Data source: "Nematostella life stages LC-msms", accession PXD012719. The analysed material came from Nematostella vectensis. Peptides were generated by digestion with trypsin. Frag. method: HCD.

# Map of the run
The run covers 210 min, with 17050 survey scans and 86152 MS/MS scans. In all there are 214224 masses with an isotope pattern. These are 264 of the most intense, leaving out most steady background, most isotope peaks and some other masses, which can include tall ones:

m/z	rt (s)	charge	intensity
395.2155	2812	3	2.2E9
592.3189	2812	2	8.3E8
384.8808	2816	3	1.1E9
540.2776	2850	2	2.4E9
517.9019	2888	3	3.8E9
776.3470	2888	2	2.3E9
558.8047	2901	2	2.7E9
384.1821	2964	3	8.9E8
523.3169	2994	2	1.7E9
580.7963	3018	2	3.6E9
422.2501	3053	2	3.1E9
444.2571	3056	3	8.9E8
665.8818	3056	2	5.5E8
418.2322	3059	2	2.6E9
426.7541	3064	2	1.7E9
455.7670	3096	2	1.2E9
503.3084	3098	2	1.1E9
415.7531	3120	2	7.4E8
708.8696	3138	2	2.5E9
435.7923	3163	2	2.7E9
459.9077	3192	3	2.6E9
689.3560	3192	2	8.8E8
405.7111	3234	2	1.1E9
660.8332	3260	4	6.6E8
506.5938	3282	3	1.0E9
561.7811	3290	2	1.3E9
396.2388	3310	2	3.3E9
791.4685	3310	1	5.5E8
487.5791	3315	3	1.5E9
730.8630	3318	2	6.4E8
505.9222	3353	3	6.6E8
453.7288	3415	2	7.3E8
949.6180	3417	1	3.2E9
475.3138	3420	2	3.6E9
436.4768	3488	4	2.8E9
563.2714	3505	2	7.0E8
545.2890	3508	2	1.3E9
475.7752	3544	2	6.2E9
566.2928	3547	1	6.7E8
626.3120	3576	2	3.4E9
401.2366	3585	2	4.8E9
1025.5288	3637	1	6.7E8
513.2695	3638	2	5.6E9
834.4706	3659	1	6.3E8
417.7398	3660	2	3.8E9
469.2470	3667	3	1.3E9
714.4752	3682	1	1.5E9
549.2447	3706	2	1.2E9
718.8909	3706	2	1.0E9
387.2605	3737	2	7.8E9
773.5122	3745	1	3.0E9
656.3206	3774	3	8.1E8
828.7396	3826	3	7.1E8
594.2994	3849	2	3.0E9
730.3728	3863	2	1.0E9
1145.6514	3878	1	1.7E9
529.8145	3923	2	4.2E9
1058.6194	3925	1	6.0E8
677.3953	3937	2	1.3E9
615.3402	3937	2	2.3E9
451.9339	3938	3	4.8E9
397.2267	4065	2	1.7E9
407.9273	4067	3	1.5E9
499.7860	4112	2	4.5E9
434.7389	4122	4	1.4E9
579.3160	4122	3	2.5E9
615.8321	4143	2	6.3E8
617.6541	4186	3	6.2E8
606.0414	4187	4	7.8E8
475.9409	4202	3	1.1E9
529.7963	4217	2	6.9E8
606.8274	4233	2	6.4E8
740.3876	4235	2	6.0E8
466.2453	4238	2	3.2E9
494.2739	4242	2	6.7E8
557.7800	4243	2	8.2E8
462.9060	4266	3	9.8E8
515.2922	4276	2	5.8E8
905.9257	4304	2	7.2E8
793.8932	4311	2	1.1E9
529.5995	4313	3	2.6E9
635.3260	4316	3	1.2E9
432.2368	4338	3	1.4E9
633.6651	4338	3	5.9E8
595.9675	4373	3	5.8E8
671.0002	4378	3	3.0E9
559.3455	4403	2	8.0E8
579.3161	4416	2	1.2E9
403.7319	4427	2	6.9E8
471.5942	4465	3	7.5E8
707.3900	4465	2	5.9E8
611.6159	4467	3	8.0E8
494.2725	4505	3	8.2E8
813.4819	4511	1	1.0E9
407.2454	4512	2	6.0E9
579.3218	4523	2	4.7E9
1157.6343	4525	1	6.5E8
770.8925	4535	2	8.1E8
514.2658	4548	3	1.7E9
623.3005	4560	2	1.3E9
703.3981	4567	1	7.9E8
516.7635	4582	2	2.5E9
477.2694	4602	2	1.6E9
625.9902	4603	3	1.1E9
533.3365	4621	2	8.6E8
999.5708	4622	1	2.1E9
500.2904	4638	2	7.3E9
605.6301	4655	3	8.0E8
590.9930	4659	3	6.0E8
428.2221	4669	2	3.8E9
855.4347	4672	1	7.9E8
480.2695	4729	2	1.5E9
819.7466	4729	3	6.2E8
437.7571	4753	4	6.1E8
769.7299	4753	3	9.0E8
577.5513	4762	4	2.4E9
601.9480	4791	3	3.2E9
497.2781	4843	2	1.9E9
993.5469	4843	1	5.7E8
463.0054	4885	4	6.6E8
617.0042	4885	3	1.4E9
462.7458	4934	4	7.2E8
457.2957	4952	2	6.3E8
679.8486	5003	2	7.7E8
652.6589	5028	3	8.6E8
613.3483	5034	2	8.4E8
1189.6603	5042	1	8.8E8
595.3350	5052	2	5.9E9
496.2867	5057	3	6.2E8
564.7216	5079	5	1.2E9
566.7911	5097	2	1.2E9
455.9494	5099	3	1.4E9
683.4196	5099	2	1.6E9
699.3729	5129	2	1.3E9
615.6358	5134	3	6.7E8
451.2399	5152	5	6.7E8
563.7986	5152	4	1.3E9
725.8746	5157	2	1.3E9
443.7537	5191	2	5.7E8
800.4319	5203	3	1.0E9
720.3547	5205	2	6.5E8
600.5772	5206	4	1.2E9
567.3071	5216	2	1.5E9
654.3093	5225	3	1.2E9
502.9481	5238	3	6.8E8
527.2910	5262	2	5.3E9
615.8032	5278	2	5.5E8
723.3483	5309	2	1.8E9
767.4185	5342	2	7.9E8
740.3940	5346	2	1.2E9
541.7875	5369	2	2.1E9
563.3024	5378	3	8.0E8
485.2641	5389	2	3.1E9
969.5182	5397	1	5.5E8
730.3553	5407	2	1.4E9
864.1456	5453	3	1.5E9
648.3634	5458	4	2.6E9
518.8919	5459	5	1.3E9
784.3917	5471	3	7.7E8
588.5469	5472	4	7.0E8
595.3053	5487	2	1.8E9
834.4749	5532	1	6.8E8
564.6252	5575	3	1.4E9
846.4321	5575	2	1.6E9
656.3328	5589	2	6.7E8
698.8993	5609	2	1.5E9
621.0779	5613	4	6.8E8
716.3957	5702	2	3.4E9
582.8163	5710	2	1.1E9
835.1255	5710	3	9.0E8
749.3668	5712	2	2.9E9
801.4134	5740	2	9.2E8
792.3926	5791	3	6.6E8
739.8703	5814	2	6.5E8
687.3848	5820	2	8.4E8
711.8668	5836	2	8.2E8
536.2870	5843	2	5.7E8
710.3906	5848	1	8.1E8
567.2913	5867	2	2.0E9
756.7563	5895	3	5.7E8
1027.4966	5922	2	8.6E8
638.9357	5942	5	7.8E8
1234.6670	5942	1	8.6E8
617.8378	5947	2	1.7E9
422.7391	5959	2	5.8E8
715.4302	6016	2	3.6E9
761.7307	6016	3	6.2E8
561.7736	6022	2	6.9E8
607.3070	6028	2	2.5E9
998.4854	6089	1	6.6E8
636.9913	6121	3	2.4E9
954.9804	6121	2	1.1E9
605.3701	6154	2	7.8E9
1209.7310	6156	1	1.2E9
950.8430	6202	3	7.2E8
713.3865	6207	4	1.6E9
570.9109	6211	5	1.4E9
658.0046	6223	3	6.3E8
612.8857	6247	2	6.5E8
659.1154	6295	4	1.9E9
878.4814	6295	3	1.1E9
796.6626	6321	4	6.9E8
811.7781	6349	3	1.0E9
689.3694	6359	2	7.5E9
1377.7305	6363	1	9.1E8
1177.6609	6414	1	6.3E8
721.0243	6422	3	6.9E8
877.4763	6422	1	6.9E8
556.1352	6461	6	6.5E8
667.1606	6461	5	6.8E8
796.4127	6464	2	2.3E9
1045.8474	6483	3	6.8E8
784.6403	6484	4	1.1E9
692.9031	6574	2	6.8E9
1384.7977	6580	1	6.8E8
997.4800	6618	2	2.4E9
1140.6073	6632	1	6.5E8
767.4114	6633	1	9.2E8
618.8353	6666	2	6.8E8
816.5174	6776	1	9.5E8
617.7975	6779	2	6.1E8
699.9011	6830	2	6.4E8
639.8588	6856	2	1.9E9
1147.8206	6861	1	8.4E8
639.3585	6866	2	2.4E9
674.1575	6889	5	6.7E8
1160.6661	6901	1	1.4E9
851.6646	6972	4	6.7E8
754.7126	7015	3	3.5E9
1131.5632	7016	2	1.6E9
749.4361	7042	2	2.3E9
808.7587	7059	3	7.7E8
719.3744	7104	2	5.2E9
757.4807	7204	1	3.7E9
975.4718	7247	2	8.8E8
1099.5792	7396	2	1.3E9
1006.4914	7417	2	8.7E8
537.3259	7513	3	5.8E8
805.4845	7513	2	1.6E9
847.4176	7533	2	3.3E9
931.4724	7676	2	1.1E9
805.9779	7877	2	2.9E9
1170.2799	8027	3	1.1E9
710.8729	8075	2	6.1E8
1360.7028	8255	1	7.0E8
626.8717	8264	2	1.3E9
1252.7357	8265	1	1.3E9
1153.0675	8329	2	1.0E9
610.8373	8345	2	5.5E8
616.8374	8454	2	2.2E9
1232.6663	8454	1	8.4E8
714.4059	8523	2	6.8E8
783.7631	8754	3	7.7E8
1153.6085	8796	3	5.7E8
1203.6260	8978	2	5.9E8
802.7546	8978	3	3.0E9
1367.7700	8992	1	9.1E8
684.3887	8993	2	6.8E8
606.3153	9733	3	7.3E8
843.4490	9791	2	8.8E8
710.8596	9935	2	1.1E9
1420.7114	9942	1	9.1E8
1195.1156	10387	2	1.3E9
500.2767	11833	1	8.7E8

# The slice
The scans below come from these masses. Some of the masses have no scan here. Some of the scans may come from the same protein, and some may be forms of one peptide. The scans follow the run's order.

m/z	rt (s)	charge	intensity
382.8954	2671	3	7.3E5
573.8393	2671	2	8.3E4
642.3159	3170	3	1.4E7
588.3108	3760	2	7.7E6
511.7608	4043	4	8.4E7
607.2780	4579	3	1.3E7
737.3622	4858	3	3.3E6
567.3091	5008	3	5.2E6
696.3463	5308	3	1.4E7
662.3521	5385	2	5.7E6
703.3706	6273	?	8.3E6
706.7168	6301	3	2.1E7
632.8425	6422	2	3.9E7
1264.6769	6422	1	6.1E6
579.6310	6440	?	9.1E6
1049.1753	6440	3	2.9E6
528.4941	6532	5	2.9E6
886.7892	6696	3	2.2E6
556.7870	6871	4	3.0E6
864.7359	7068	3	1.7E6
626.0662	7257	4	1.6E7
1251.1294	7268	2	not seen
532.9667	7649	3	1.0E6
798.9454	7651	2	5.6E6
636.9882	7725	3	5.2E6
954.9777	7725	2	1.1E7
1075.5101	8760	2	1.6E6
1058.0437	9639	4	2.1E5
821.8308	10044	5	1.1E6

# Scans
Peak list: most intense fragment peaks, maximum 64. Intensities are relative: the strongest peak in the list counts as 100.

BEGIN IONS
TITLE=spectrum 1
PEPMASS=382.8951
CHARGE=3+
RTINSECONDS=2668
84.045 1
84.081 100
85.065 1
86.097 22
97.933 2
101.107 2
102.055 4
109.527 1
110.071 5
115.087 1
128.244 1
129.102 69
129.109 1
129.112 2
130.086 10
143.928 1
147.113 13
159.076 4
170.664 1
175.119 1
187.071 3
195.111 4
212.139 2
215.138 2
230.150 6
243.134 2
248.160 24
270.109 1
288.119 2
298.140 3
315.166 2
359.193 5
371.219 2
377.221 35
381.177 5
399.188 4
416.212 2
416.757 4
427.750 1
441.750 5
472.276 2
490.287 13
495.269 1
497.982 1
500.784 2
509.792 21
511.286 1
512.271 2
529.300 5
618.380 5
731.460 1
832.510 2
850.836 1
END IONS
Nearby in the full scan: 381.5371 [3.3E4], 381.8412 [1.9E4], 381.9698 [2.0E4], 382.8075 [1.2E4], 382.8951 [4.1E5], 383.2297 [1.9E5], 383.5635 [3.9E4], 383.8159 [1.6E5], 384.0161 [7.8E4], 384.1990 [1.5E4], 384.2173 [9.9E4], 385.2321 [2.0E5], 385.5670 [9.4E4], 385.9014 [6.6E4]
What each peak is: {"147.113": "y1", "248.160": "y2", "490.287": "y4", "618.380": "y5", "731.460": "y6", "832.510": "y7", "416.757": "y7++", "509.792": "y9++", "315.166": "b3", "416.212": "b4", "529.300": "b5", "500.784": "b9++", "129.102": "y1-H2O", "130.086": "y1-NH3", "230.150": "y2-H2O", "359.193": "y3-H2O", "472.276": "y4-H2O", "298.140": "b3-NH3", "399.188": "b4-NH3", "511.286": "b5-H2O", "512.271": "b5-NH3", "441.750": "b8-NH3++", "101.107": "a1", "377.221": "prec-NH3+++", "159.076": "int. GE-CO", "187.071": "int. GE", "215.138": "int. TL", "243.134": "int. LE", "270.109": "int. GET-H2O", "288.119": "int. GET", "84.045": "immonium E-H2O", "84.081": "immonium K-NH3", "86.097": "immonium L/I", "102.055": "immonium E"}
First choice: KGETLKLETK (high, 99%)

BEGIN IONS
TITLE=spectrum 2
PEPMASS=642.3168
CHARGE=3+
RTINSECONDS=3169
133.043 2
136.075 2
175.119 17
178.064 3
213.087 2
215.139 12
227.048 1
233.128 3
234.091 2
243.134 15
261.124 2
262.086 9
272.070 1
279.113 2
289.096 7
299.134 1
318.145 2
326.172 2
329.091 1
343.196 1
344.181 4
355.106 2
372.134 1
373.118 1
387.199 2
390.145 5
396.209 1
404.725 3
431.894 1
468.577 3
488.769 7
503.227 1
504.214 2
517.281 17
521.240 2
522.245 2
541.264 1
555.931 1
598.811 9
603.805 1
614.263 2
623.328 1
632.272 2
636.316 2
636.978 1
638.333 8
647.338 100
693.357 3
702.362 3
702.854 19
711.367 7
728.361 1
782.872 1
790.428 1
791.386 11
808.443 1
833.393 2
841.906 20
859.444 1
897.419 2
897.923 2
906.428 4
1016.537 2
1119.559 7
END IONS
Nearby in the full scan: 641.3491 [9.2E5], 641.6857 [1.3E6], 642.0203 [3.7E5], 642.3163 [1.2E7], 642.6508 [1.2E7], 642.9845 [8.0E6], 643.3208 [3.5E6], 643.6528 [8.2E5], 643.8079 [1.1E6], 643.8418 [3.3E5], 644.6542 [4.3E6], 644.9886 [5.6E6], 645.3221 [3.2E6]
What each peak is: {"175.119": "y1", "387.199": "y3", "808.443": "y7", "404.725": "y7++", "488.769": "y9++", "517.281": "y10++", "598.811": "y11++", "647.338": "y12++", "711.367": "y13++", "791.386": "y14++", "841.906": "y15++", "906.428": "y16++", "243.134": "b2", "344.181": "b3", "504.214": "b4", "632.272": "b5", "623.328": "y5-NH3", "790.428": "y7-H2O", "396.209": "y7-NH3++", "1016.537": "y10-NH3", "638.333": "y12-H2O++", "702.362": "y13-H2O++", "702.854": "y13-NH3++", "782.872": "y14-NH3++", "833.393": "y15-NH3++", "897.419": "y16-H2O++", "897.923": "y16-NH3++", "326.172": "b3-H2O", "614.263": "b5-H2O", "215.139": "a2", "636.316": "prec-H2O+++", "213.087": "int. PD", "233.128": "int. PY-CO", "234.091": "int. TC[Carbamidomethyl]-CO", "261.124": "int. PY", "262.086": "int. TC[Carbamidomethyl]", "289.096": "int. C[Carbamidomethyl]Q", "318.145": "int. PYG", "372.134": "int. TC[Carbamidomethyl]Q-H2O", "390.145": "int. TC[Carbamidomethyl]Q", "133.043": "immonium C(cam)", "136.075": "immonium Y"}
First choice: LETC[Carbamidomethyl]QPYGPAPAPRPDR (medium, 75%); or none of these (very low, 25%)

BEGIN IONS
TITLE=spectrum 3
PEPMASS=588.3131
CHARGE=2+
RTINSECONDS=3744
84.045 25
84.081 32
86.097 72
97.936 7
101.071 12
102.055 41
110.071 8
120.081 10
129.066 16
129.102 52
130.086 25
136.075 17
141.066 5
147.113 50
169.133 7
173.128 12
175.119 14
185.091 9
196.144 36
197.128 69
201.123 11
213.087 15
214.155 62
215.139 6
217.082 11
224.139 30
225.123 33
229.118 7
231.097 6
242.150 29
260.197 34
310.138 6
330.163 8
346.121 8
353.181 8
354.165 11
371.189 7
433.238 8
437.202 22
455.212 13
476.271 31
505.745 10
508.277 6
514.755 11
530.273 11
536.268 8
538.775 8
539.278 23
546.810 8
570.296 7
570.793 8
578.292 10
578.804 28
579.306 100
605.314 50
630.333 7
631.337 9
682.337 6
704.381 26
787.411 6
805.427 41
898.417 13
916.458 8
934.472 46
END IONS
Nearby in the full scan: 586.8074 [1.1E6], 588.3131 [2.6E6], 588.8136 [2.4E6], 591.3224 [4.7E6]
What each peak is: {"147.113": "y1", "260.197": "y2", "476.271": "y4", "605.314": "y5", "704.381": "y6", "805.427": "y7", "934.472": "y8", "242.150": "b2", "371.189": "b3", "129.102": "y1-H2O", "130.086": "y1-NH3", "916.458": "y8-H2O", "224.139": "b2-H2O", "225.123": "b2-NH3", "353.181": "b3-H2O", "354.165": "b3-NH3", "455.212": "b4-NH3", "682.337": "b6-H2O", "898.417": "b8-H2O", "101.071": "a1", "214.155": "a2", "579.306": "prec-H2O++", "173.128": "int. TV-CO", "201.123": "int. TV", "213.087": "int. ET-H2O", "217.082": "int. ES", "229.118": "int. VE", "231.097": "int. ET", "330.163": "int. ETV", "84.045": "immonium E-H2O", "84.081": "immonium K-NH3", "86.097": "immonium L/I", "102.055": "immonium E"}
First choice: QLETVESELK (high, 99%)

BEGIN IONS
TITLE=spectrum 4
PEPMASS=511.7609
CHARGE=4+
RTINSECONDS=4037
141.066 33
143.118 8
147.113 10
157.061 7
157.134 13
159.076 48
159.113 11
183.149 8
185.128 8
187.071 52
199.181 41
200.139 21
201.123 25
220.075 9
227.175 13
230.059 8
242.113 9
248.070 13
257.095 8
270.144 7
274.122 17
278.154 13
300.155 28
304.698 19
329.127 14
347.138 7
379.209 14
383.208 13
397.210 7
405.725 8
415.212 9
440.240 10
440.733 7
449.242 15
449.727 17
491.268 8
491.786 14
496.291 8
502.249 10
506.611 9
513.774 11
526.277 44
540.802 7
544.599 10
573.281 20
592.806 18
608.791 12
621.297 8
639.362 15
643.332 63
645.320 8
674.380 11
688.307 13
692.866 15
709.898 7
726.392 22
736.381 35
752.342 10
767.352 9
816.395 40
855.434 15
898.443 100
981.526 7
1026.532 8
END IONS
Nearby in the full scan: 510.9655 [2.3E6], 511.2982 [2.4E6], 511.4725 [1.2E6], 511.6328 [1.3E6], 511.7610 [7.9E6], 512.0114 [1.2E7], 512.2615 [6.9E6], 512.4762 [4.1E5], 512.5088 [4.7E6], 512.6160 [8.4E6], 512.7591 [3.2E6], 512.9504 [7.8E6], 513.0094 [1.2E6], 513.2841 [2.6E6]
What each peak is: {"147.113": "y1", "278.154": "y2", "415.212": "y3", "502.249": "y4", "688.307": "y6", "898.443": "y8", "449.727": "y8++", "1026.532": "y9", "513.774": "y9++", "592.806": "y11++", "643.332": "y12++", "692.866": "y13++", "816.395": "y15++", "544.599": "y15+++", "187.071": "b2", "300.155": "b3", "736.381": "b14++", "159.076": "a2", "199.181": "int. II-CO", "200.139": "int. AK", "201.123": "int. VT", "220.075": "int. C[Carbamidomethyl]S-CO", "227.175": "int. II", "230.059": "int. C[Carbamidomethyl]S-H2O", "248.070": "int. C[Carbamidomethyl]S", "274.122": "int. IC[Carbamidomethyl]", "329.127": "int. C[Carbamidomethyl]SV-H2O", "347.138": "int. C[Carbamidomethyl]SV", "397.210": "int. PLDA", "621.297": "int. PLDASH"}
First choice: GEIIC[Carbamidomethyl]SVTSAKPLDASHMK (high, 99%)

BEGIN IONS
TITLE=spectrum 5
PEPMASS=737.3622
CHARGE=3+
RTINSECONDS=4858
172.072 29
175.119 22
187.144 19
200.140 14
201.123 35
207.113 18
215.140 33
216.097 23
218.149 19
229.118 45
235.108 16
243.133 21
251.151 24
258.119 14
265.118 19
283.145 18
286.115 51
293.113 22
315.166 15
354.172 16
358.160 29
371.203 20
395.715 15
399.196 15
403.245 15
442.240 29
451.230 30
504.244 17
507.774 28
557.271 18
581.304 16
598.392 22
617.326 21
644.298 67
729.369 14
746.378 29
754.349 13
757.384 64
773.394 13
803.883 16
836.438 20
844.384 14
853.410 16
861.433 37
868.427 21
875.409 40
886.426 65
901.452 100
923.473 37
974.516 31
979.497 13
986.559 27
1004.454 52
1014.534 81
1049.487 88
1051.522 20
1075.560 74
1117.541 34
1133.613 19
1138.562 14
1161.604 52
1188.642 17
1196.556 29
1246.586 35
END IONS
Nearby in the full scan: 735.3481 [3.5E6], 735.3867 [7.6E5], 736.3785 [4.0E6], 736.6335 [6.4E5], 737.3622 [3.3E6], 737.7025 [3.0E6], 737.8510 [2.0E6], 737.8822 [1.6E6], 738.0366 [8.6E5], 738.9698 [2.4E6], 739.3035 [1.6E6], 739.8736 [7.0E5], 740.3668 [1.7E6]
What each peak is: {"371.203": "y3", "442.240": "y4", "557.271": "y5", "644.298": "y6", "757.384": "y7", "886.426": "y8", "1049.487": "y9", "1196.556": "y10", "403.245": "b3", "773.394": "b7", "901.452": "b8", "451.230": "b8++", "1014.534": "b9", "507.774": "b9++", "1161.604": "b10", "581.304": "b10++", "1133.613": "a10"}
First choice: VFRPESGQLFYEISDAHSK (fairly high, 90%)
Probably mixed in: VEELEEELEAER [z=2] - y1 175.119, b2 229.118, b3 358.160, y4 504.244, y5 617.326, y7 875.409, y8 1004.454, y9 1117.541, y10 1246.586

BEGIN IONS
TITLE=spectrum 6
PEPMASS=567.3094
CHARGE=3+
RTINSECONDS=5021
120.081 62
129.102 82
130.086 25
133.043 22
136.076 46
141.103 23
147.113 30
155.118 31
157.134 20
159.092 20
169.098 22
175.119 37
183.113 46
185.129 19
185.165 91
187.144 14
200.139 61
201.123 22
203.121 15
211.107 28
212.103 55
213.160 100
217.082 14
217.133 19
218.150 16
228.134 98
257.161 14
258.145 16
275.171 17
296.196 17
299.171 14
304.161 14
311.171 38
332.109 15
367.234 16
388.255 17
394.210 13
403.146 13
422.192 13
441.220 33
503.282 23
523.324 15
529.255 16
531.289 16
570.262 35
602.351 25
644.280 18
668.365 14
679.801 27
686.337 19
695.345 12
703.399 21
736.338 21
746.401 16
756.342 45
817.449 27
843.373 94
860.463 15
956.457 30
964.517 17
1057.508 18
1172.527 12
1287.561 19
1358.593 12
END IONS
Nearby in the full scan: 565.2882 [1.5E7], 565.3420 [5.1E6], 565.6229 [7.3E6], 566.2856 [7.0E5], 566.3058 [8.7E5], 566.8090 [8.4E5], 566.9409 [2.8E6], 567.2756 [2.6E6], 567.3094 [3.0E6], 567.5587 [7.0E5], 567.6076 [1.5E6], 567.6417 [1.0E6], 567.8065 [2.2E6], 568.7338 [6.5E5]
What each peak is: {"147.113": "y1", "275.171": "y2", "388.255": "y3", "503.282": "y4", "602.351": "y5", "703.399": "y6", "817.449": "y7", "213.160": "b2", "523.324": "b5", "129.102": "y1-H2O", "130.086": "y1-NH3", "257.161": "y2-H2O", "258.145": "y2-NH3", "686.337": "y12-NH3++", "185.165": "a2", "296.196": "int. VVP", "311.171": "int. VPN", "133.043": "immonium C(cam)"}
First choice: IVVPNVTC[Carbamidomethyl]NTVDIQK (fairly high, 90%)

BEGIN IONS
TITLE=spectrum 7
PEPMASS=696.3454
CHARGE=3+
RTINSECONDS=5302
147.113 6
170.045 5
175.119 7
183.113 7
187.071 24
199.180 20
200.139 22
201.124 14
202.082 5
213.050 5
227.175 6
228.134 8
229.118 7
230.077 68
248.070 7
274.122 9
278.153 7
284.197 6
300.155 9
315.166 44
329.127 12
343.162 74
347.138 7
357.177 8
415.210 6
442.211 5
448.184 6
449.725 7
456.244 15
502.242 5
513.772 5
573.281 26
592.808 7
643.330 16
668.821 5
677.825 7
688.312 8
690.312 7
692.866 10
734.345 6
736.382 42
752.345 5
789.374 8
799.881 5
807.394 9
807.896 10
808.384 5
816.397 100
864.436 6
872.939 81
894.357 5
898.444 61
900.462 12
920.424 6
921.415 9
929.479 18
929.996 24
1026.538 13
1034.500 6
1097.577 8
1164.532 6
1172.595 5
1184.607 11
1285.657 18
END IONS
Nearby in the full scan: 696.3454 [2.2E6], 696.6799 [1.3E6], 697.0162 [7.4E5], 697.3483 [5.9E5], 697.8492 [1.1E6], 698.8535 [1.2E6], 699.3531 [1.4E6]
Against scan 4, the neutral mass is about 43.00 Da heavier. Recurring here: scan 4's y8, y8++, y9, y9++, y11++, y12++, y13++ and y15++. Shifted by that mass: scan 4's b2 to 230.077, b3 to 343.162.
What each peak is: {"147.113": "y1", "278.153": "y2", "415.210": "y3", "502.242": "y4", "573.281": "y5", "688.312": "y6", "898.444": "y8", "449.725": "y8++", "1026.538": "y9", "513.772": "y9++", "1097.577": "y10", "1184.607": "y11", "592.808": "y11++", "1285.657": "y12", "643.330": "y12++", "692.866": "y13++", "736.382": "y14++", "816.397": "y15++", "872.939": "y16++", "929.479": "y17++", "230.077": "b2", "343.162": "b3", "456.244": "b4", "807.394": "y15-H2O++", "202.082": "a2", "315.166": "a3", "183.113": "int. VT-H2O", "187.071": "int. DA", "199.180": "int. II-CO", "200.139": "int. AK", "201.124": "int. VT", "227.175": "int. II", "229.118": "int. LD", "248.070": "int. C[Carbamidomethyl]S", "274.122": "int. IC[Carbamidomethyl]", "300.155": "int. LDA", "329.127": "int. C[Carbamidomethyl]SV-H2O", "347.138": "int. C[Carbamidomethyl]SV", "448.184": "int. C[Carbamidomethyl]SVT", "807.896": "y15-H2O++ isotope"}
First choice: [Carbamyl]-GEIIC[Carbamidomethyl]SVTSAKPLDASHMK (fairly high, 85%); or none of these (very low, 15%)

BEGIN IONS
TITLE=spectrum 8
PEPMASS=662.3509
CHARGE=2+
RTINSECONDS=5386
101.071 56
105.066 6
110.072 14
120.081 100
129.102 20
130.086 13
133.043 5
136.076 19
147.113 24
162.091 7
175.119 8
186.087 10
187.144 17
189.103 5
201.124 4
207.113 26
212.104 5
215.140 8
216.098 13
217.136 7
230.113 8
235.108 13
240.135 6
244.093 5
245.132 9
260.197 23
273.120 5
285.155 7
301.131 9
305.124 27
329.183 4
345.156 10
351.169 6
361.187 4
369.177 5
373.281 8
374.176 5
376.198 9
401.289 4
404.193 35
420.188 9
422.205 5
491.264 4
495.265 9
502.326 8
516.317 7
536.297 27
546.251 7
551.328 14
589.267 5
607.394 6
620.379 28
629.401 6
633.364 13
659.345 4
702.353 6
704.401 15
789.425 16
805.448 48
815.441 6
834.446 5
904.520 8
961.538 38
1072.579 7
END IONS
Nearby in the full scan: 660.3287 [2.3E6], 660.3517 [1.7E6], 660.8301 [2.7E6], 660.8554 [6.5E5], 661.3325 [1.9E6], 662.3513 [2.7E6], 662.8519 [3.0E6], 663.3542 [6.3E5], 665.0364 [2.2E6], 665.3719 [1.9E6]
What each peak is: {"147.113": "y1", "260.197": "y2", "373.281": "y3", "502.326": "y4", "633.364": "y5", "704.401": "y6", "805.448": "y7", "904.520": "y8", "961.538": "y9", "235.108": "b2", "420.188": "b4", "129.102": "y1-H2O", "130.086": "y1-NH3", "1072.579": "y10-NH3", "536.297": "y10-H2O++", "345.156": "b3-H2O", "207.113": "a2", "186.087": "int. QG", "201.124": "int. VT", "216.098": "int. SQ", "273.120": "int. SQG", "285.155": "int. QGV", "329.183": "int. GVTA", "374.176": "int. MEL", "101.071": "immonium Q", "120.081": "immonium F"}
First choice: FSQGVTAMELIK (high, 99%)

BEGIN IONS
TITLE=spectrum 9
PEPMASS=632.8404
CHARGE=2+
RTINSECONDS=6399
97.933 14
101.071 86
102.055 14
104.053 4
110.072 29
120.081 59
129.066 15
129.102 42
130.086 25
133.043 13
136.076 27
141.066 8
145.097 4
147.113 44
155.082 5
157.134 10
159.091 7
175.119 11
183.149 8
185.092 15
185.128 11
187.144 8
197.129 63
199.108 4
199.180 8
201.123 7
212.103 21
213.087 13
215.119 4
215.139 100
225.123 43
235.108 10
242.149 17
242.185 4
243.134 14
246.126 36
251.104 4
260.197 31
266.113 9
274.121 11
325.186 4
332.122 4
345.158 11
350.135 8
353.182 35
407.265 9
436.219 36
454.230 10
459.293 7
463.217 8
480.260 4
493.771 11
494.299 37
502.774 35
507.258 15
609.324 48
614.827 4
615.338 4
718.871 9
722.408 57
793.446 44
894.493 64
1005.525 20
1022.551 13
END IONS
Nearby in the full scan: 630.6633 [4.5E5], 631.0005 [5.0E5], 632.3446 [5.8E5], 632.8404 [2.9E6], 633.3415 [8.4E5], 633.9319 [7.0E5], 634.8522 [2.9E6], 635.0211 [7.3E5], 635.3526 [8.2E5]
What each peak is: {"147.113": "y1", "260.197": "y2", "407.265": "y3", "494.299": "y4", "609.324": "y5", "722.408": "y6", "793.446": "y7", "894.493": "y8", "1022.551": "y9", "243.134": "b2", "129.102": "y1-H2O", "130.086": "y1-NH3", "242.185": "y2-H2O", "1005.525": "y9-NH3", "502.774": "y9-H2O++", "225.123": "b2-H2O", "353.182": "b3-H2O", "454.230": "b4-H2O", "102.055": "a1", "215.139": "a2", "157.134": "int. AL-CO", "185.128": "int. AL", "235.108": "int. SF", "242.149": "int. LQ", "332.122": "int. DSF-H2O", "350.135": "int. DSF", "463.217": "int. LDSF", "101.071": "immonium Q", "120.081": "immonium F"}
First choice: ELQTALDSFLK (high, 99%)

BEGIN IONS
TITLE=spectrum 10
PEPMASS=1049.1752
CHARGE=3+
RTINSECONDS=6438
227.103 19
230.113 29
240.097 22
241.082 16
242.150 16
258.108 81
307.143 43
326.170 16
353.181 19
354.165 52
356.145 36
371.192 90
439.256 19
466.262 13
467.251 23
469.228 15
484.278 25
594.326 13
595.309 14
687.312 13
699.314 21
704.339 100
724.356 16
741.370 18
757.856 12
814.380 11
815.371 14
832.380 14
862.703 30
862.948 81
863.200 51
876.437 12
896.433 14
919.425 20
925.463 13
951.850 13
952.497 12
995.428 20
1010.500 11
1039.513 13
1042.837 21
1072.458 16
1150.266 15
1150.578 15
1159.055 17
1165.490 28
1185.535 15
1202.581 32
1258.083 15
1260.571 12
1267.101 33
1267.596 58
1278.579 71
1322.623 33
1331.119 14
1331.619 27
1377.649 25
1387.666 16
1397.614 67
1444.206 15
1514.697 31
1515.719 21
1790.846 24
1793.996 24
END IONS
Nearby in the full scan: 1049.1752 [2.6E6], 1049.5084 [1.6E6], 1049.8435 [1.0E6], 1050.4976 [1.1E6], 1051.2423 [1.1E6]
What each peak is: {"307.143": "y2", "704.339": "y6", "919.425": "y8", "1165.490": "y10", "1278.579": "y11", "1377.649": "y12", "1514.697": "y13", "757.856": "y13++", "1790.846": "y15", "1159.055": "y20++", "1202.581": "y21++", "1267.101": "y22++", "1331.119": "y23++", "1387.666": "y24++", "1444.206": "y25++", "258.108": "b2", "371.192": "b3", "484.278": "b4", "741.370": "b6", "687.312": "y6-NH3", "814.380": "y7-H2O", "815.371": "y7-NH3", "1260.571": "y11-H2O", "1258.083": "y22-H2O++", "240.097": "b2-H2O", "241.082": "b2-NH3", "353.181": "b3-H2O", "354.165": "b3-NH3", "466.262": "b4-H2O", "467.251": "b4-NH3", "594.326": "b5-H2O", "595.309": "b5-NH3", "724.356": "b6-NH3", "925.463": "b16-NH3++", "1039.513": "b18-NH3++", "230.113": "a2", "1042.837": "prec-H2O+++", "242.150": "int. LQ", "1267.596": "y22++ isotope", "1331.619": "y23++ isotope"}
First choice: QELLQESGNQNIYLHVLDMSQPSNVC[Carbamidomethyl]K isolated at M+1 (high, 99%)

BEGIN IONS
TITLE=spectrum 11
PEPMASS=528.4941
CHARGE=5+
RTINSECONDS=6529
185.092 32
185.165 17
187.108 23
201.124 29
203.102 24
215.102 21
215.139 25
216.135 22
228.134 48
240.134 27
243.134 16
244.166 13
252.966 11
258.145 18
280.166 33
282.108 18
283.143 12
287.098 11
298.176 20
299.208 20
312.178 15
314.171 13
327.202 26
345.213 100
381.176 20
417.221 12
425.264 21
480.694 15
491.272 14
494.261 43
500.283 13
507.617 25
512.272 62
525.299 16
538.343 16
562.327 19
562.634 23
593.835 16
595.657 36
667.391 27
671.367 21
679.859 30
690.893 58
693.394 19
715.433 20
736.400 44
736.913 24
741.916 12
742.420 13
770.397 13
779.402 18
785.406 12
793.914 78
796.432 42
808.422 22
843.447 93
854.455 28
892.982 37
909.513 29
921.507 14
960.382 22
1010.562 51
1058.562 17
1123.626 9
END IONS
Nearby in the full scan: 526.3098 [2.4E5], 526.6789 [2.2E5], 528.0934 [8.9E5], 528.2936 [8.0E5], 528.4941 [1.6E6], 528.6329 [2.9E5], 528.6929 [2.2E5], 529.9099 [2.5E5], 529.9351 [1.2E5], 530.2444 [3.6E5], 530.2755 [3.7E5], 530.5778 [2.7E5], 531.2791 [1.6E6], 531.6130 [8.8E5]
What each peak is: {"693.394": "y6", "808.422": "y7", "921.507": "y8", "1058.562": "y9", "593.835": "y10++", "679.859": "y12++", "736.400": "y13++", "491.272": "y13+++", "793.914": "y14++", "843.447": "y15++", "562.634": "y15+++", "892.982": "y16++", "595.657": "y16+++", "671.367": "y19+++", "215.102": "b2", "512.272": "b5", "345.213": "y3-NH3", "785.406": "y14-NH3++", "381.176": "b4-H2O", "494.261": "b5-H2O", "187.108": "a2", "185.092": "int. PS", "201.124": "int. SL", "216.135": "int. SK", "228.134": "int. IGG", "280.166": "int. PSL-H2O", "298.176": "int. PSL", "314.171": "int. VVD", "327.202": "int. GGLV", "525.299": "int. PSLIGG"}
First choice: VDPSLIGGLVVDLGDKHIDMSISKK isolated at M+2 (high, 99%)

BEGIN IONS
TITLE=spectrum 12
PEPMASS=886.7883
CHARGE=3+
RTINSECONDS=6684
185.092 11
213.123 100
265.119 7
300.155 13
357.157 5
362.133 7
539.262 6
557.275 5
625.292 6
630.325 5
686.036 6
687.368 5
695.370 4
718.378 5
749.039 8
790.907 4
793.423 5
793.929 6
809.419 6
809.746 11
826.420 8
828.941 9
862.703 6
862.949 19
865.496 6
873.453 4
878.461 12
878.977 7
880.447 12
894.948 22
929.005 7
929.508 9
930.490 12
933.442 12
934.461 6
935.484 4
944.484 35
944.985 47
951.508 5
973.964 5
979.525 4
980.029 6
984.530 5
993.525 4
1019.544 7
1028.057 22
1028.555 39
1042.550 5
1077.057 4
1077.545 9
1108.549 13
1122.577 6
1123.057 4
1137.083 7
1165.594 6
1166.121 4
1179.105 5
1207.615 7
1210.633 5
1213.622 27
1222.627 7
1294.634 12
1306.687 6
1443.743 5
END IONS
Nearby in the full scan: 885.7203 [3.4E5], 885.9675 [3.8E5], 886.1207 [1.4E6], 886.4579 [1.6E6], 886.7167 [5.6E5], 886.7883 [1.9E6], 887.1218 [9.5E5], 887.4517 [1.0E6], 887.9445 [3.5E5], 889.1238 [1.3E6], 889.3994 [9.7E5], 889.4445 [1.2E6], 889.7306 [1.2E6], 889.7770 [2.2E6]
What each peak is: {"213.123": "y2", "300.155": "y3", "1213.622": "y11", "933.442": "b9", "1306.687": "b12", "1443.743": "b13", "790.907": "b14++", "826.420": "b15++", "894.948": "b16++", "944.484": "b17++", "1042.550": "b19++", "1122.577": "b20++", "1179.105": "b21++", "1222.627": "b22++", "935.484": "b17-H2O++", "880.447": "prec-NH3+++", "357.157": "int. PVC[Carbamidomethyl]", "557.275": "int. PVC[Carbamidomethyl]IS", "944.985": "b17++ isotope"}
First choice: RTVMGSVSDFIIHHAHVPVC[Carbamidomethyl]ISPP isolated at M+2 (fairly high, 90%)

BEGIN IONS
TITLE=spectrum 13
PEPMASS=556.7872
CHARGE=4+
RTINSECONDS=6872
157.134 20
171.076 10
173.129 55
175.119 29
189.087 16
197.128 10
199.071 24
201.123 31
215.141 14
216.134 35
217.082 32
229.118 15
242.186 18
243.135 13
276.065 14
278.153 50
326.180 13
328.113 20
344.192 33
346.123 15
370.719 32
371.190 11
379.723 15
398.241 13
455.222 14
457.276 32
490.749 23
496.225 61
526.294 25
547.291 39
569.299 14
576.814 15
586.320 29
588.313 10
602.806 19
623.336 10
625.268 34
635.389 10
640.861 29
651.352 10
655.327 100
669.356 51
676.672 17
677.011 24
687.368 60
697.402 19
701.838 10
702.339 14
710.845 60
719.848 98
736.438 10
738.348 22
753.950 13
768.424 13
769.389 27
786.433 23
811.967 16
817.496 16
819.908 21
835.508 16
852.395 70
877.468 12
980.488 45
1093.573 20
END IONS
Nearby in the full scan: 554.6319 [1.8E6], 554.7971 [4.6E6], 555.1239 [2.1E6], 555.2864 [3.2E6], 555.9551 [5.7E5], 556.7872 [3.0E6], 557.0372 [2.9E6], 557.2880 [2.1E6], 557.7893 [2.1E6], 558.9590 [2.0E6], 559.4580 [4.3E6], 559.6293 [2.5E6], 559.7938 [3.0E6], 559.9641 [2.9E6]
What each peak is: {"278.153": "y2", "496.225": "y4", "625.268": "y5", "738.348": "y6", "852.395": "y7", "980.488": "y8", "490.749": "y8++", "1093.573": "y9", "547.291": "y9++", "655.327": "y11++", "719.848": "y12++", "769.389": "y13++", "819.908": "y14++", "216.134": "b2", "344.192": "b3", "457.276": "b4", "586.320": "b5", "687.368": "b6", "786.433": "b7", "602.806": "y10-H2O++", "710.845": "y12-H2O++", "326.180": "b3-H2O", "669.356": "b6-H2O", "768.424": "b7-H2O", "173.129": "int. TV-CO", "189.087": "int. ES-CO", "199.071": "int. ES-H2O", "201.123": "int. TV", "215.141": "int. LE-CO", "217.082": "int. ES", "229.118": "int. VE", "242.186": "int. LK", "243.135": "int. LE", "328.113": "int. ESE-H2O", "346.123": "int. ESE", "371.190": "int. QLE"}
First choice: SKQLETVESELKNLESMMK (high, 99%)

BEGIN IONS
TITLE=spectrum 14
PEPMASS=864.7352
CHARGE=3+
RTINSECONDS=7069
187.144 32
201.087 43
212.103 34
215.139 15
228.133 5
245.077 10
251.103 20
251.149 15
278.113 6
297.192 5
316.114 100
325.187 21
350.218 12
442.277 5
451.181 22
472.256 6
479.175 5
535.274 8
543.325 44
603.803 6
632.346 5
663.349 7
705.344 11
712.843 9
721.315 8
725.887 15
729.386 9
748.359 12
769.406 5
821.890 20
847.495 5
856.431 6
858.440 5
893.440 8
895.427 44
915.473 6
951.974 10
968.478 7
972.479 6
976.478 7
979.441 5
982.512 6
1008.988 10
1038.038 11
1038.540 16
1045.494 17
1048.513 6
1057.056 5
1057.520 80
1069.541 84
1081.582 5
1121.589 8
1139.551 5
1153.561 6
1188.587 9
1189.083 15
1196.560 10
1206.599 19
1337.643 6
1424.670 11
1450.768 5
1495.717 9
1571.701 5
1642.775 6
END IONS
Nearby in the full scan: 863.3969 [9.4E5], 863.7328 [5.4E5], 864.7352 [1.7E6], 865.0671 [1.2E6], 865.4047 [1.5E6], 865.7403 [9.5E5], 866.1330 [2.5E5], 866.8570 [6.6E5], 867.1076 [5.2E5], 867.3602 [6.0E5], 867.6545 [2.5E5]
What each peak is: {"442.277": "y4", "543.325": "y5", "729.386": "y7", "915.473": "y8", "972.479": "y9", "1069.541": "y10", "535.274": "y10++", "1206.599": "y11", "603.803": "y11++", "1337.643": "y12", "1424.670": "y13", "712.843": "y13++", "1495.717": "y14", "748.359": "y14++", "1642.775": "y15", "821.890": "y15++", "895.427": "y16++", "951.974": "y17++", "1008.988": "y18++", "1057.520": "y19++", "1196.560": "y21++", "201.087": "b2", "316.114": "b3", "479.175": "b4", "1188.587": "y11-H2O", "1048.513": "y19-H2O++", "451.181": "a4", "212.103": "int. PN", "228.133": "int. NI", "245.077": "int. ED", "325.187": "int. PNI", "472.256": "int. PNIF"}
First choice: AEDYPNIFFASMHPGWADTPAVR (high, 99%)

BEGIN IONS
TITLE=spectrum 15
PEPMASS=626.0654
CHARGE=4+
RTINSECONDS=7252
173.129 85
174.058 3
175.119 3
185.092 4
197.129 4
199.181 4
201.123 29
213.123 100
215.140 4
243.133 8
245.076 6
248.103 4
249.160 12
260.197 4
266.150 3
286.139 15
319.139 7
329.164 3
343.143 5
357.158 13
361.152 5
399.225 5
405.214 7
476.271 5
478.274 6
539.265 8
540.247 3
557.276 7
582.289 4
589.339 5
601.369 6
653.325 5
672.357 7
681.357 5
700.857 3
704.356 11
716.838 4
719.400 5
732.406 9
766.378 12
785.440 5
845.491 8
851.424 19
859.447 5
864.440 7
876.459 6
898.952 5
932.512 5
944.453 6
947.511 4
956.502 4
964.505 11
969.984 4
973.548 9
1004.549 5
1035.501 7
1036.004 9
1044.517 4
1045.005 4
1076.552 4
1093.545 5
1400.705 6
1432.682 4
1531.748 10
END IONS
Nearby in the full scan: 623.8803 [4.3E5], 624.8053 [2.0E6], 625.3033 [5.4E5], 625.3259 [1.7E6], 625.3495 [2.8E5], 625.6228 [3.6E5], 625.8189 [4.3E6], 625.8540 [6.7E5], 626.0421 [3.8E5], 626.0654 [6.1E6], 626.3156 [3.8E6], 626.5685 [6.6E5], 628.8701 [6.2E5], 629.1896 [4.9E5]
What each peak is: {"213.123": "y2", "1076.552": "y10", "405.214": "y11+++", "201.123": "b2", "964.505": "b18++", "1044.517": "b19++", "557.276": "b6-H2O", "1035.501": "b19-H2O++", "173.129": "a2", "185.092": "int. SP", "197.129": "int. VP", "357.158": "int. PVC[Carbamidomethyl]", "1036.004": "b19-H2O++ isotope"}
First choice: TVMGSVSDFIIHHAHVPVC[Carbamidomethyl]ISPP isolated at M+1 (fairly high, 85%); or none of these (very low, 15%)

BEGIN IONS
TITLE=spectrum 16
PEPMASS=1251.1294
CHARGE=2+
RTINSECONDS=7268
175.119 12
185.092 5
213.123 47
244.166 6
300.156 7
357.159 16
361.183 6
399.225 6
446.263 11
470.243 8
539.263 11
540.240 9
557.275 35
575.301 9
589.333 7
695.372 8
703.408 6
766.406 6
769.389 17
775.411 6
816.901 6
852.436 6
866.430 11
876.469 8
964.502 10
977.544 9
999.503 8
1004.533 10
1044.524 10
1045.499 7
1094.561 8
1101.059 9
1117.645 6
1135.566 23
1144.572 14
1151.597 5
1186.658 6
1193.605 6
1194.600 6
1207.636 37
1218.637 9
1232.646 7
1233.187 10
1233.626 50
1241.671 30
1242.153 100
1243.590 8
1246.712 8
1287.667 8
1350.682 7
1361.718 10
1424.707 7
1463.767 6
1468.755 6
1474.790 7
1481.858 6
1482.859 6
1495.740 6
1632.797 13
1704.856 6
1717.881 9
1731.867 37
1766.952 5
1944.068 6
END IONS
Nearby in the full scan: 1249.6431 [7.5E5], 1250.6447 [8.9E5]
What each peak is: {"213.123": "y2", "300.156": "y3", "769.389": "y7", "1350.682": "y12", "1463.767": "y13", "1424.707": "b13", "1495.740": "b14", "1632.797": "b15", "816.901": "b15++", "1731.867": "b16", "866.430": "b16++", "964.502": "b18++", "1044.524": "b19++", "1101.059": "b20++", "1144.572": "b21++", "557.275": "b6-H2O", "1135.566": "b21-H2O++", "357.159": "int. PVC[Carbamidomethyl]", "470.243": "int. PVC[Carbamidomethyl]I"}
First choice: TVMGSVSDFIIHHAHVPVC[Carbamidomethyl]ISPP isolated at M+1 (fairly high, 90%)

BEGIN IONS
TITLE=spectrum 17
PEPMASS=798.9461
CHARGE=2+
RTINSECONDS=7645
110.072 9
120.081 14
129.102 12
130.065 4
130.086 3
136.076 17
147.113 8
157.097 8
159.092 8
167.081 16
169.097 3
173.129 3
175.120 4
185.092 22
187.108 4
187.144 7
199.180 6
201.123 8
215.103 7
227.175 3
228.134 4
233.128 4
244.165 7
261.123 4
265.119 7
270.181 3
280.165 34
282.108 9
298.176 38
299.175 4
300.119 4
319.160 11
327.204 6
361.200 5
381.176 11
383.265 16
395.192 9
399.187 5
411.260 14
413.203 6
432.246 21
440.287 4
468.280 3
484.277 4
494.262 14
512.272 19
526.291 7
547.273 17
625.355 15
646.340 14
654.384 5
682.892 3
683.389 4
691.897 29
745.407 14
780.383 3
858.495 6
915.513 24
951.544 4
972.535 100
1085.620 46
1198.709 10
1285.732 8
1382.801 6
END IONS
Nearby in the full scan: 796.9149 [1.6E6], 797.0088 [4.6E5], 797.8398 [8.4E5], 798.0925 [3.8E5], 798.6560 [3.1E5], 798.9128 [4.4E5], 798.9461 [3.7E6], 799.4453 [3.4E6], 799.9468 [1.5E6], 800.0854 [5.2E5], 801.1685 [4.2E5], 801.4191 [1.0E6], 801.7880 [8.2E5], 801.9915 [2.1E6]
What each peak is: {"147.113": "y1", "319.160": "y3", "432.246": "y4", "547.273": "y5", "646.340": "y6", "745.407": "y7", "858.495": "y8", "915.513": "y9", "972.535": "y10", "1085.620": "y11", "1198.709": "y12", "1285.732": "y13", "1382.801": "y14", "691.897": "y14++", "215.103": "b2", "399.187": "b4", "512.272": "b5", "625.355": "b6", "951.544": "b10", "129.102": "y1-H2O", "130.086": "y1-NH3", "682.892": "y14-H2O++", "683.389": "y14-NH3++", "381.176": "b4-H2O", "494.262": "b5-H2O", "187.108": "a2", "484.277": "a5", "157.097": "int. PS-CO", "167.081": "int. PS-H2O", "173.129": "int. SL-CO", "185.092": "int. PS", "199.180": "int. LI-CO", "201.123": "int. SL", "227.175": "int. LI", "228.134": "int. IGG", "270.181": "int. GLV", "280.165": "int. PSL-H2O", "282.108": "int. DPS-H2O", "298.176": "int. PSL", "300.119": "int. DPS", "327.204": "int. GGLV", "411.260": "int. PSLI", "413.203": "int. DPSL", "468.280": "int. PSLIG"}
First choice: VDPSLIGGLVVDLGDK (high, 99%)

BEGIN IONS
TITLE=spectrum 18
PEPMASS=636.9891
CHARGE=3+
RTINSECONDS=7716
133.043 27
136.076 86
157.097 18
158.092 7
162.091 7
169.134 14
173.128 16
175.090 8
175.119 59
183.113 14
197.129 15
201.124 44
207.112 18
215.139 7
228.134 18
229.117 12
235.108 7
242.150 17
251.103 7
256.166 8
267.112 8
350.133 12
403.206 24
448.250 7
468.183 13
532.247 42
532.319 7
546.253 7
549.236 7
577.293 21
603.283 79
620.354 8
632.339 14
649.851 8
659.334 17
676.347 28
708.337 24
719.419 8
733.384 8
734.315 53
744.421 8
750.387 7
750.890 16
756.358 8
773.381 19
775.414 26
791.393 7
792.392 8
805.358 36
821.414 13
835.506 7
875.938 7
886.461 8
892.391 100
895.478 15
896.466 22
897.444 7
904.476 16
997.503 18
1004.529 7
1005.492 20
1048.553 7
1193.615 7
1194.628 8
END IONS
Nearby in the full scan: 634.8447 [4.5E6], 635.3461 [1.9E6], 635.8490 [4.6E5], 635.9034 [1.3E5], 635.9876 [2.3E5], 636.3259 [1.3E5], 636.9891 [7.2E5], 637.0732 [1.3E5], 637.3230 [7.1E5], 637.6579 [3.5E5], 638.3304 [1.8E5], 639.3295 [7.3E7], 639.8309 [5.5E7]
What each peak is: {"175.119": "y1", "403.206": "y3", "532.247": "y4", "603.283": "y5", "734.315": "y6", "805.358": "y7", "892.391": "y8", "1005.492": "y9", "235.108": "b2", "350.133": "b3", "791.393": "b7", "904.476": "b8", "158.092": "y1-NH3", "546.253": "b5-H2O", "659.334": "b6-H2O", "773.381": "b7-H2O", "886.461": "b8-H2O", "207.112": "a2", "173.128": "int. LS-CO", "183.113": "int. LS-H2O", "197.129": "int. LT-H2O", "201.124": "int. LS", "215.139": "int. LT", "228.134": "int. IN", "229.117": "int. DL"}
First choice: FSDLTINLLSAMAENNR (high, 99%)

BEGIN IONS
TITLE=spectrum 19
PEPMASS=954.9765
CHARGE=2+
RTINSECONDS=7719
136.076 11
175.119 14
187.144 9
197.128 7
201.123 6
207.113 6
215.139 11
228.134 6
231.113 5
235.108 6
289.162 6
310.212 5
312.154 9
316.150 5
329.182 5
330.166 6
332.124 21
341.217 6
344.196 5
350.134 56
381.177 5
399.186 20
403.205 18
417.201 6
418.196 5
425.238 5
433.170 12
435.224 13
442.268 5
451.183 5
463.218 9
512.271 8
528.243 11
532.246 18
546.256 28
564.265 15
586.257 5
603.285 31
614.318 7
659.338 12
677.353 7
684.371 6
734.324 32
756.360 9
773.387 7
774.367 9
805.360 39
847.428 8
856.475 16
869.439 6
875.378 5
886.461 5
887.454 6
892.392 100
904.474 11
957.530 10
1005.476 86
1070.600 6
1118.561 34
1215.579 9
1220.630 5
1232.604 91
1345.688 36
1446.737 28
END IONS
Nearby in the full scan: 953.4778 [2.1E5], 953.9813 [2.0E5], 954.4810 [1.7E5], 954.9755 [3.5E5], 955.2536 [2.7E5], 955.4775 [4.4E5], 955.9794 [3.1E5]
The same neutral mass as scan 18, in a different charge state and at about the same time. The peaks in common include scan 18's y1, y3, y4, y5, y6, y7, y8 and y9.
What each peak is: {"175.119": "y1", "289.162": "y2", "403.205": "y3", "532.246": "y4", "603.285": "y5", "734.324": "y6", "805.360": "y7", "892.392": "y8", "1005.476": "y9", "1118.561": "y10", "1232.604": "y11", "1345.688": "y12", "1446.737": "y13", "235.108": "b2", "350.134": "b3", "463.218": "b4", "564.265": "b5", "677.353": "b6", "904.474": "b8", "586.257": "y5-NH3", "1215.579": "y11-NH3", "332.124": "b3-H2O", "546.256": "b5-H2O", "659.338": "b6-H2O", "773.387": "b7-H2O", "774.367": "b7-NH3", "886.461": "b8-H2O", "887.454": "b8-NH3", "207.113": "a2", "435.224": "a4", "187.144": "int. LT-CO", "197.128": "int. LT-H2O", "201.123": "int. LS", "215.139": "int. LT", "228.134": "int. IN", "312.154": "int. DLT-H2O", "316.150": "int. SDL", "329.182": "int. TIN", "330.166": "int. DLT", "341.217": "int. INL", "417.201": "int. SDLT", "442.268": "int. LTIN"}
First choice: FSDLTINLLSAMAENNR (high, 99%)

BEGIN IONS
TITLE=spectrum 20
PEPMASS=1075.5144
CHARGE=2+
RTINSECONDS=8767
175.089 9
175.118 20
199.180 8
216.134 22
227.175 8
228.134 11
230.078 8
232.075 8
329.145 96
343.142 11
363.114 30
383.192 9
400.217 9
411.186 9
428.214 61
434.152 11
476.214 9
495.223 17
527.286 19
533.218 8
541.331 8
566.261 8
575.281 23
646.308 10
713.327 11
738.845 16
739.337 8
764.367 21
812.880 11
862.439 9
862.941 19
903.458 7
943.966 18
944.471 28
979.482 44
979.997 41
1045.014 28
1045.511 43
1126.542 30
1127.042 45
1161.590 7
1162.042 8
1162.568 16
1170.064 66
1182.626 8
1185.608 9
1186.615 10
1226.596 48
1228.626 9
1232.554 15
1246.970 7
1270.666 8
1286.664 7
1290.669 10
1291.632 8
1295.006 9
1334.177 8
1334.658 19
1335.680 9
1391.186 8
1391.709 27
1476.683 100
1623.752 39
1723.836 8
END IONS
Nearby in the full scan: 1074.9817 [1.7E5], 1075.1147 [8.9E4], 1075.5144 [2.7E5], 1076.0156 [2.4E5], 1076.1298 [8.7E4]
What each peak is: {"495.223": "y4", "566.261": "y5", "713.327": "y6", "1232.554": "y11", "1476.683": "y13", "738.845": "y13++", "1623.752": "y14", "329.145": "b3", "428.214": "b4", "527.286": "b5", "216.134": "y2-H2O", "411.186": "b4-NH3", "400.217": "a4"}
First choice: VNDVVFPFGFSDIFATC[Carbamidomethyl]SK (fairly high, 90%)

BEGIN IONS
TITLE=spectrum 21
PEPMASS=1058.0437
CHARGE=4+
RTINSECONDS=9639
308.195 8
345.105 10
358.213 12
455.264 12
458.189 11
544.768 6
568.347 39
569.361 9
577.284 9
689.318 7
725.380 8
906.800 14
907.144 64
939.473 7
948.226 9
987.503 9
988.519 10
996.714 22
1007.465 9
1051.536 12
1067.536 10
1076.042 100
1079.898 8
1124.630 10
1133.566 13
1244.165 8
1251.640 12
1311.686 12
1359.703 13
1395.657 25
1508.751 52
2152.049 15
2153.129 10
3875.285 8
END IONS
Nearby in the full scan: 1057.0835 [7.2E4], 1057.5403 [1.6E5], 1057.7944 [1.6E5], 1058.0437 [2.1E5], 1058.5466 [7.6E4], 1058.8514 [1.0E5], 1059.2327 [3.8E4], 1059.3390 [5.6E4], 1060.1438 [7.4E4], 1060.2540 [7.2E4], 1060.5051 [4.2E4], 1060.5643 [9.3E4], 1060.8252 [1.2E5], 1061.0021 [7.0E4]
What each peak is: {"1251.640": "y10", "1076.042": "y19++", "1359.703": "y24++", "906.800": "y24+++", "987.503": "y26+++", "345.105": "b3", "458.189": "b4", "1051.536": "b9", "1395.657": "b12", "1508.751": "b13", "1067.536": "y19-NH3++", "689.318": "b12-H2O++", "308.195": "int. LPP", "358.213": "int. PIF", "455.264": "int. PPIF", "568.347": "int. PPIFI"}
First choice: DDNLLMLVHSQELPPIFIPPDAFGTTLYNEWLAEAKK isolated at M+3 (low, 60%); or none of these (low, 40%)

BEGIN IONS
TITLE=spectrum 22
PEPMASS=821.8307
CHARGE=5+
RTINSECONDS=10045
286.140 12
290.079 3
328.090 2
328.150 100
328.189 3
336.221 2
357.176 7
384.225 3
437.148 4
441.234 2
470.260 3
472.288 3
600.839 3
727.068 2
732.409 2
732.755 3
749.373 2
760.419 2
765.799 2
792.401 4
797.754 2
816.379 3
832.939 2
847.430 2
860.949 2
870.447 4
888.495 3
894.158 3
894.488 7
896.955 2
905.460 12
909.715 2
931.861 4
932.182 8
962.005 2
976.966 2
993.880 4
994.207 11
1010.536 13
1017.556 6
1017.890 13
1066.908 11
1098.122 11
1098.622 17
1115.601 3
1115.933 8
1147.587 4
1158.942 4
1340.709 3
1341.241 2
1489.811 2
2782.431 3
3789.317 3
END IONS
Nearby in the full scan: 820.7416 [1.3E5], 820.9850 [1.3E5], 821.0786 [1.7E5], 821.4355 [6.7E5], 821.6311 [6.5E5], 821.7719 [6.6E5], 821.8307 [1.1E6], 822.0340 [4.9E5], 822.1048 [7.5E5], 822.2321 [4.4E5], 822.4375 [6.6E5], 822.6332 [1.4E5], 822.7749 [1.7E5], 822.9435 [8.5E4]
What each peak is: no assignments
First choice: unidentified

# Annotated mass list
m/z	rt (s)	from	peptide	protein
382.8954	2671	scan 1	KGETLKLETK	Oligomycin sensitivity conferral protein (A7RV43)
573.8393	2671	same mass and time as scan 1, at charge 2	KGETLKLETK	Oligomycin sensitivity conferral protein (A7RV43)
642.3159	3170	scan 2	LETC[Carbamidomethyl]QPYGPAPAPRPDR (uncertain)	-
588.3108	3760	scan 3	QLETVESELK	Oligomycin sensitivity conferral protein (A7RV43)
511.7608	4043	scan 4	GEIIC[Carbamidomethyl]SVTSAKPLDASHMK	Oligomycin sensitivity conferral protein (A7RV43)
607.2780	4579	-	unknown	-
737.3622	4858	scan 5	VFRPESGQLFYEISDAHSK	Cilia- and flagella-associated protein 52 (A7RKM0)
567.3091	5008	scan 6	IVVPNVTC[Carbamidomethyl]NTVDIQK	Cilia- and flagella-associated protein 52 (A7RKM0)
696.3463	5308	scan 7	[Carbamyl]-GEIIC[Carbamidomethyl]SVTSAKPLDASHMK	Oligomycin sensitivity conferral protein (A7RV43)
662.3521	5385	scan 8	FSQGVTAMELIK	Cilia- and flagella-associated protein 52 (A7RKM0)
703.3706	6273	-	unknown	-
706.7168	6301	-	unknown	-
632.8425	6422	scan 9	ELQTALDSFLK	Oligomycin sensitivity conferral protein (A7RV43)
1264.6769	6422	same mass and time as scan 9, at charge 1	ELQTALDSFLK	Oligomycin sensitivity conferral protein (A7RV43)
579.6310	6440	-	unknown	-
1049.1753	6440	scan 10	QELLQESGNQNIYLHVLDMSQPSNVC[Carbamidomethyl]K isolated at M+1	Dehydrogenase/reductase SDR family member 12 (A7SAC3)
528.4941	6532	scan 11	VDPSLIGGLVVDLGDKHIDMSISKK isolated at M+2	Oligomycin sensitivity conferral protein (A7RV43)
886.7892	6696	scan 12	RTVMGSVSDFIIHHAHVPVC[Carbamidomethyl]ISPP isolated at M+2	UspA domain-containing protein (A7RFF6)
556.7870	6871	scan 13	SKQLETVESELKNLESMMK	Oligomycin sensitivity conferral protein (A7RV43)
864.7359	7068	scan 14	AEDYPNIFFASMHPGWADTPAVR	Dehydrogenase/reductase SDR family member 12 (A7SAC3)
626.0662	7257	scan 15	TVMGSVSDFIIHHAHVPVC[Carbamidomethyl]ISPP isolated at M+1	UspA domain-containing protein (A7RFF6)
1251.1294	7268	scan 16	TVMGSVSDFIIHHAHVPVC[Carbamidomethyl]ISPP isolated at M+1	UspA domain-containing protein (A7RFF6)
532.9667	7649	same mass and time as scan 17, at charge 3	VDPSLIGGLVVDLGDK	Oligomycin sensitivity conferral protein (A7RV43)
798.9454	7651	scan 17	VDPSLIGGLVVDLGDK	Oligomycin sensitivity conferral protein (A7RV43)
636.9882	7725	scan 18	FSDLTINLLSAMAENNR	Oligomycin sensitivity conferral protein (A7RV43)
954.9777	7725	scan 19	FSDLTINLLSAMAENNR	Oligomycin sensitivity conferral protein (A7RV43)
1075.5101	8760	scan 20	VNDVVFPFGFSDIFATC[Carbamidomethyl]SK	Cilia- and flagella-associated protein 52 (A7RKM0)
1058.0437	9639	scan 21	DDNLLMLVHSQELPPIFIPPDAFGTTLYNEWLAEAKK isolated at M+3 (uncertain)	UspA domain-containing protein (A7RFF6), if the peptide is right
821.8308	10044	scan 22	unknown	-

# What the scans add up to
- Scans 1, 3, 4, 7, 9, 11, 13, 17, 18 and 19: 8 peptides of Oligomycin sensitivity conferral protein (NEMVEDRAFT_v1g94346, A7RV43). These scans cover residues 51-69, 101-117 and 137-201 of its 213 residues.
- Scans 5, 6, 8 and 20: 4 peptides of Cilia- and flagella-associated protein 52 (NEMVEDRAFT_v1g84810, A7RKM0). These scans cover residues 247-258, 338-356, 373-387 and 403-421 of its 631 residues.
- Scans 10 and 14: 2 peptides of Dehydrogenase/reductase SDR family member 12 (NEMVEDRAFT_v1g187531, A7SAC3). These scans cover residues 85-111 and 219-241 of its 323 residues.
- Scans 12, 15 and 16: 2 peptides of UspA domain-containing protein (NEMVEDRAFT_v1g237843, A7RFF6). These scans cover residues 137-160 of its 160 residues. Scan 21 may belong here too.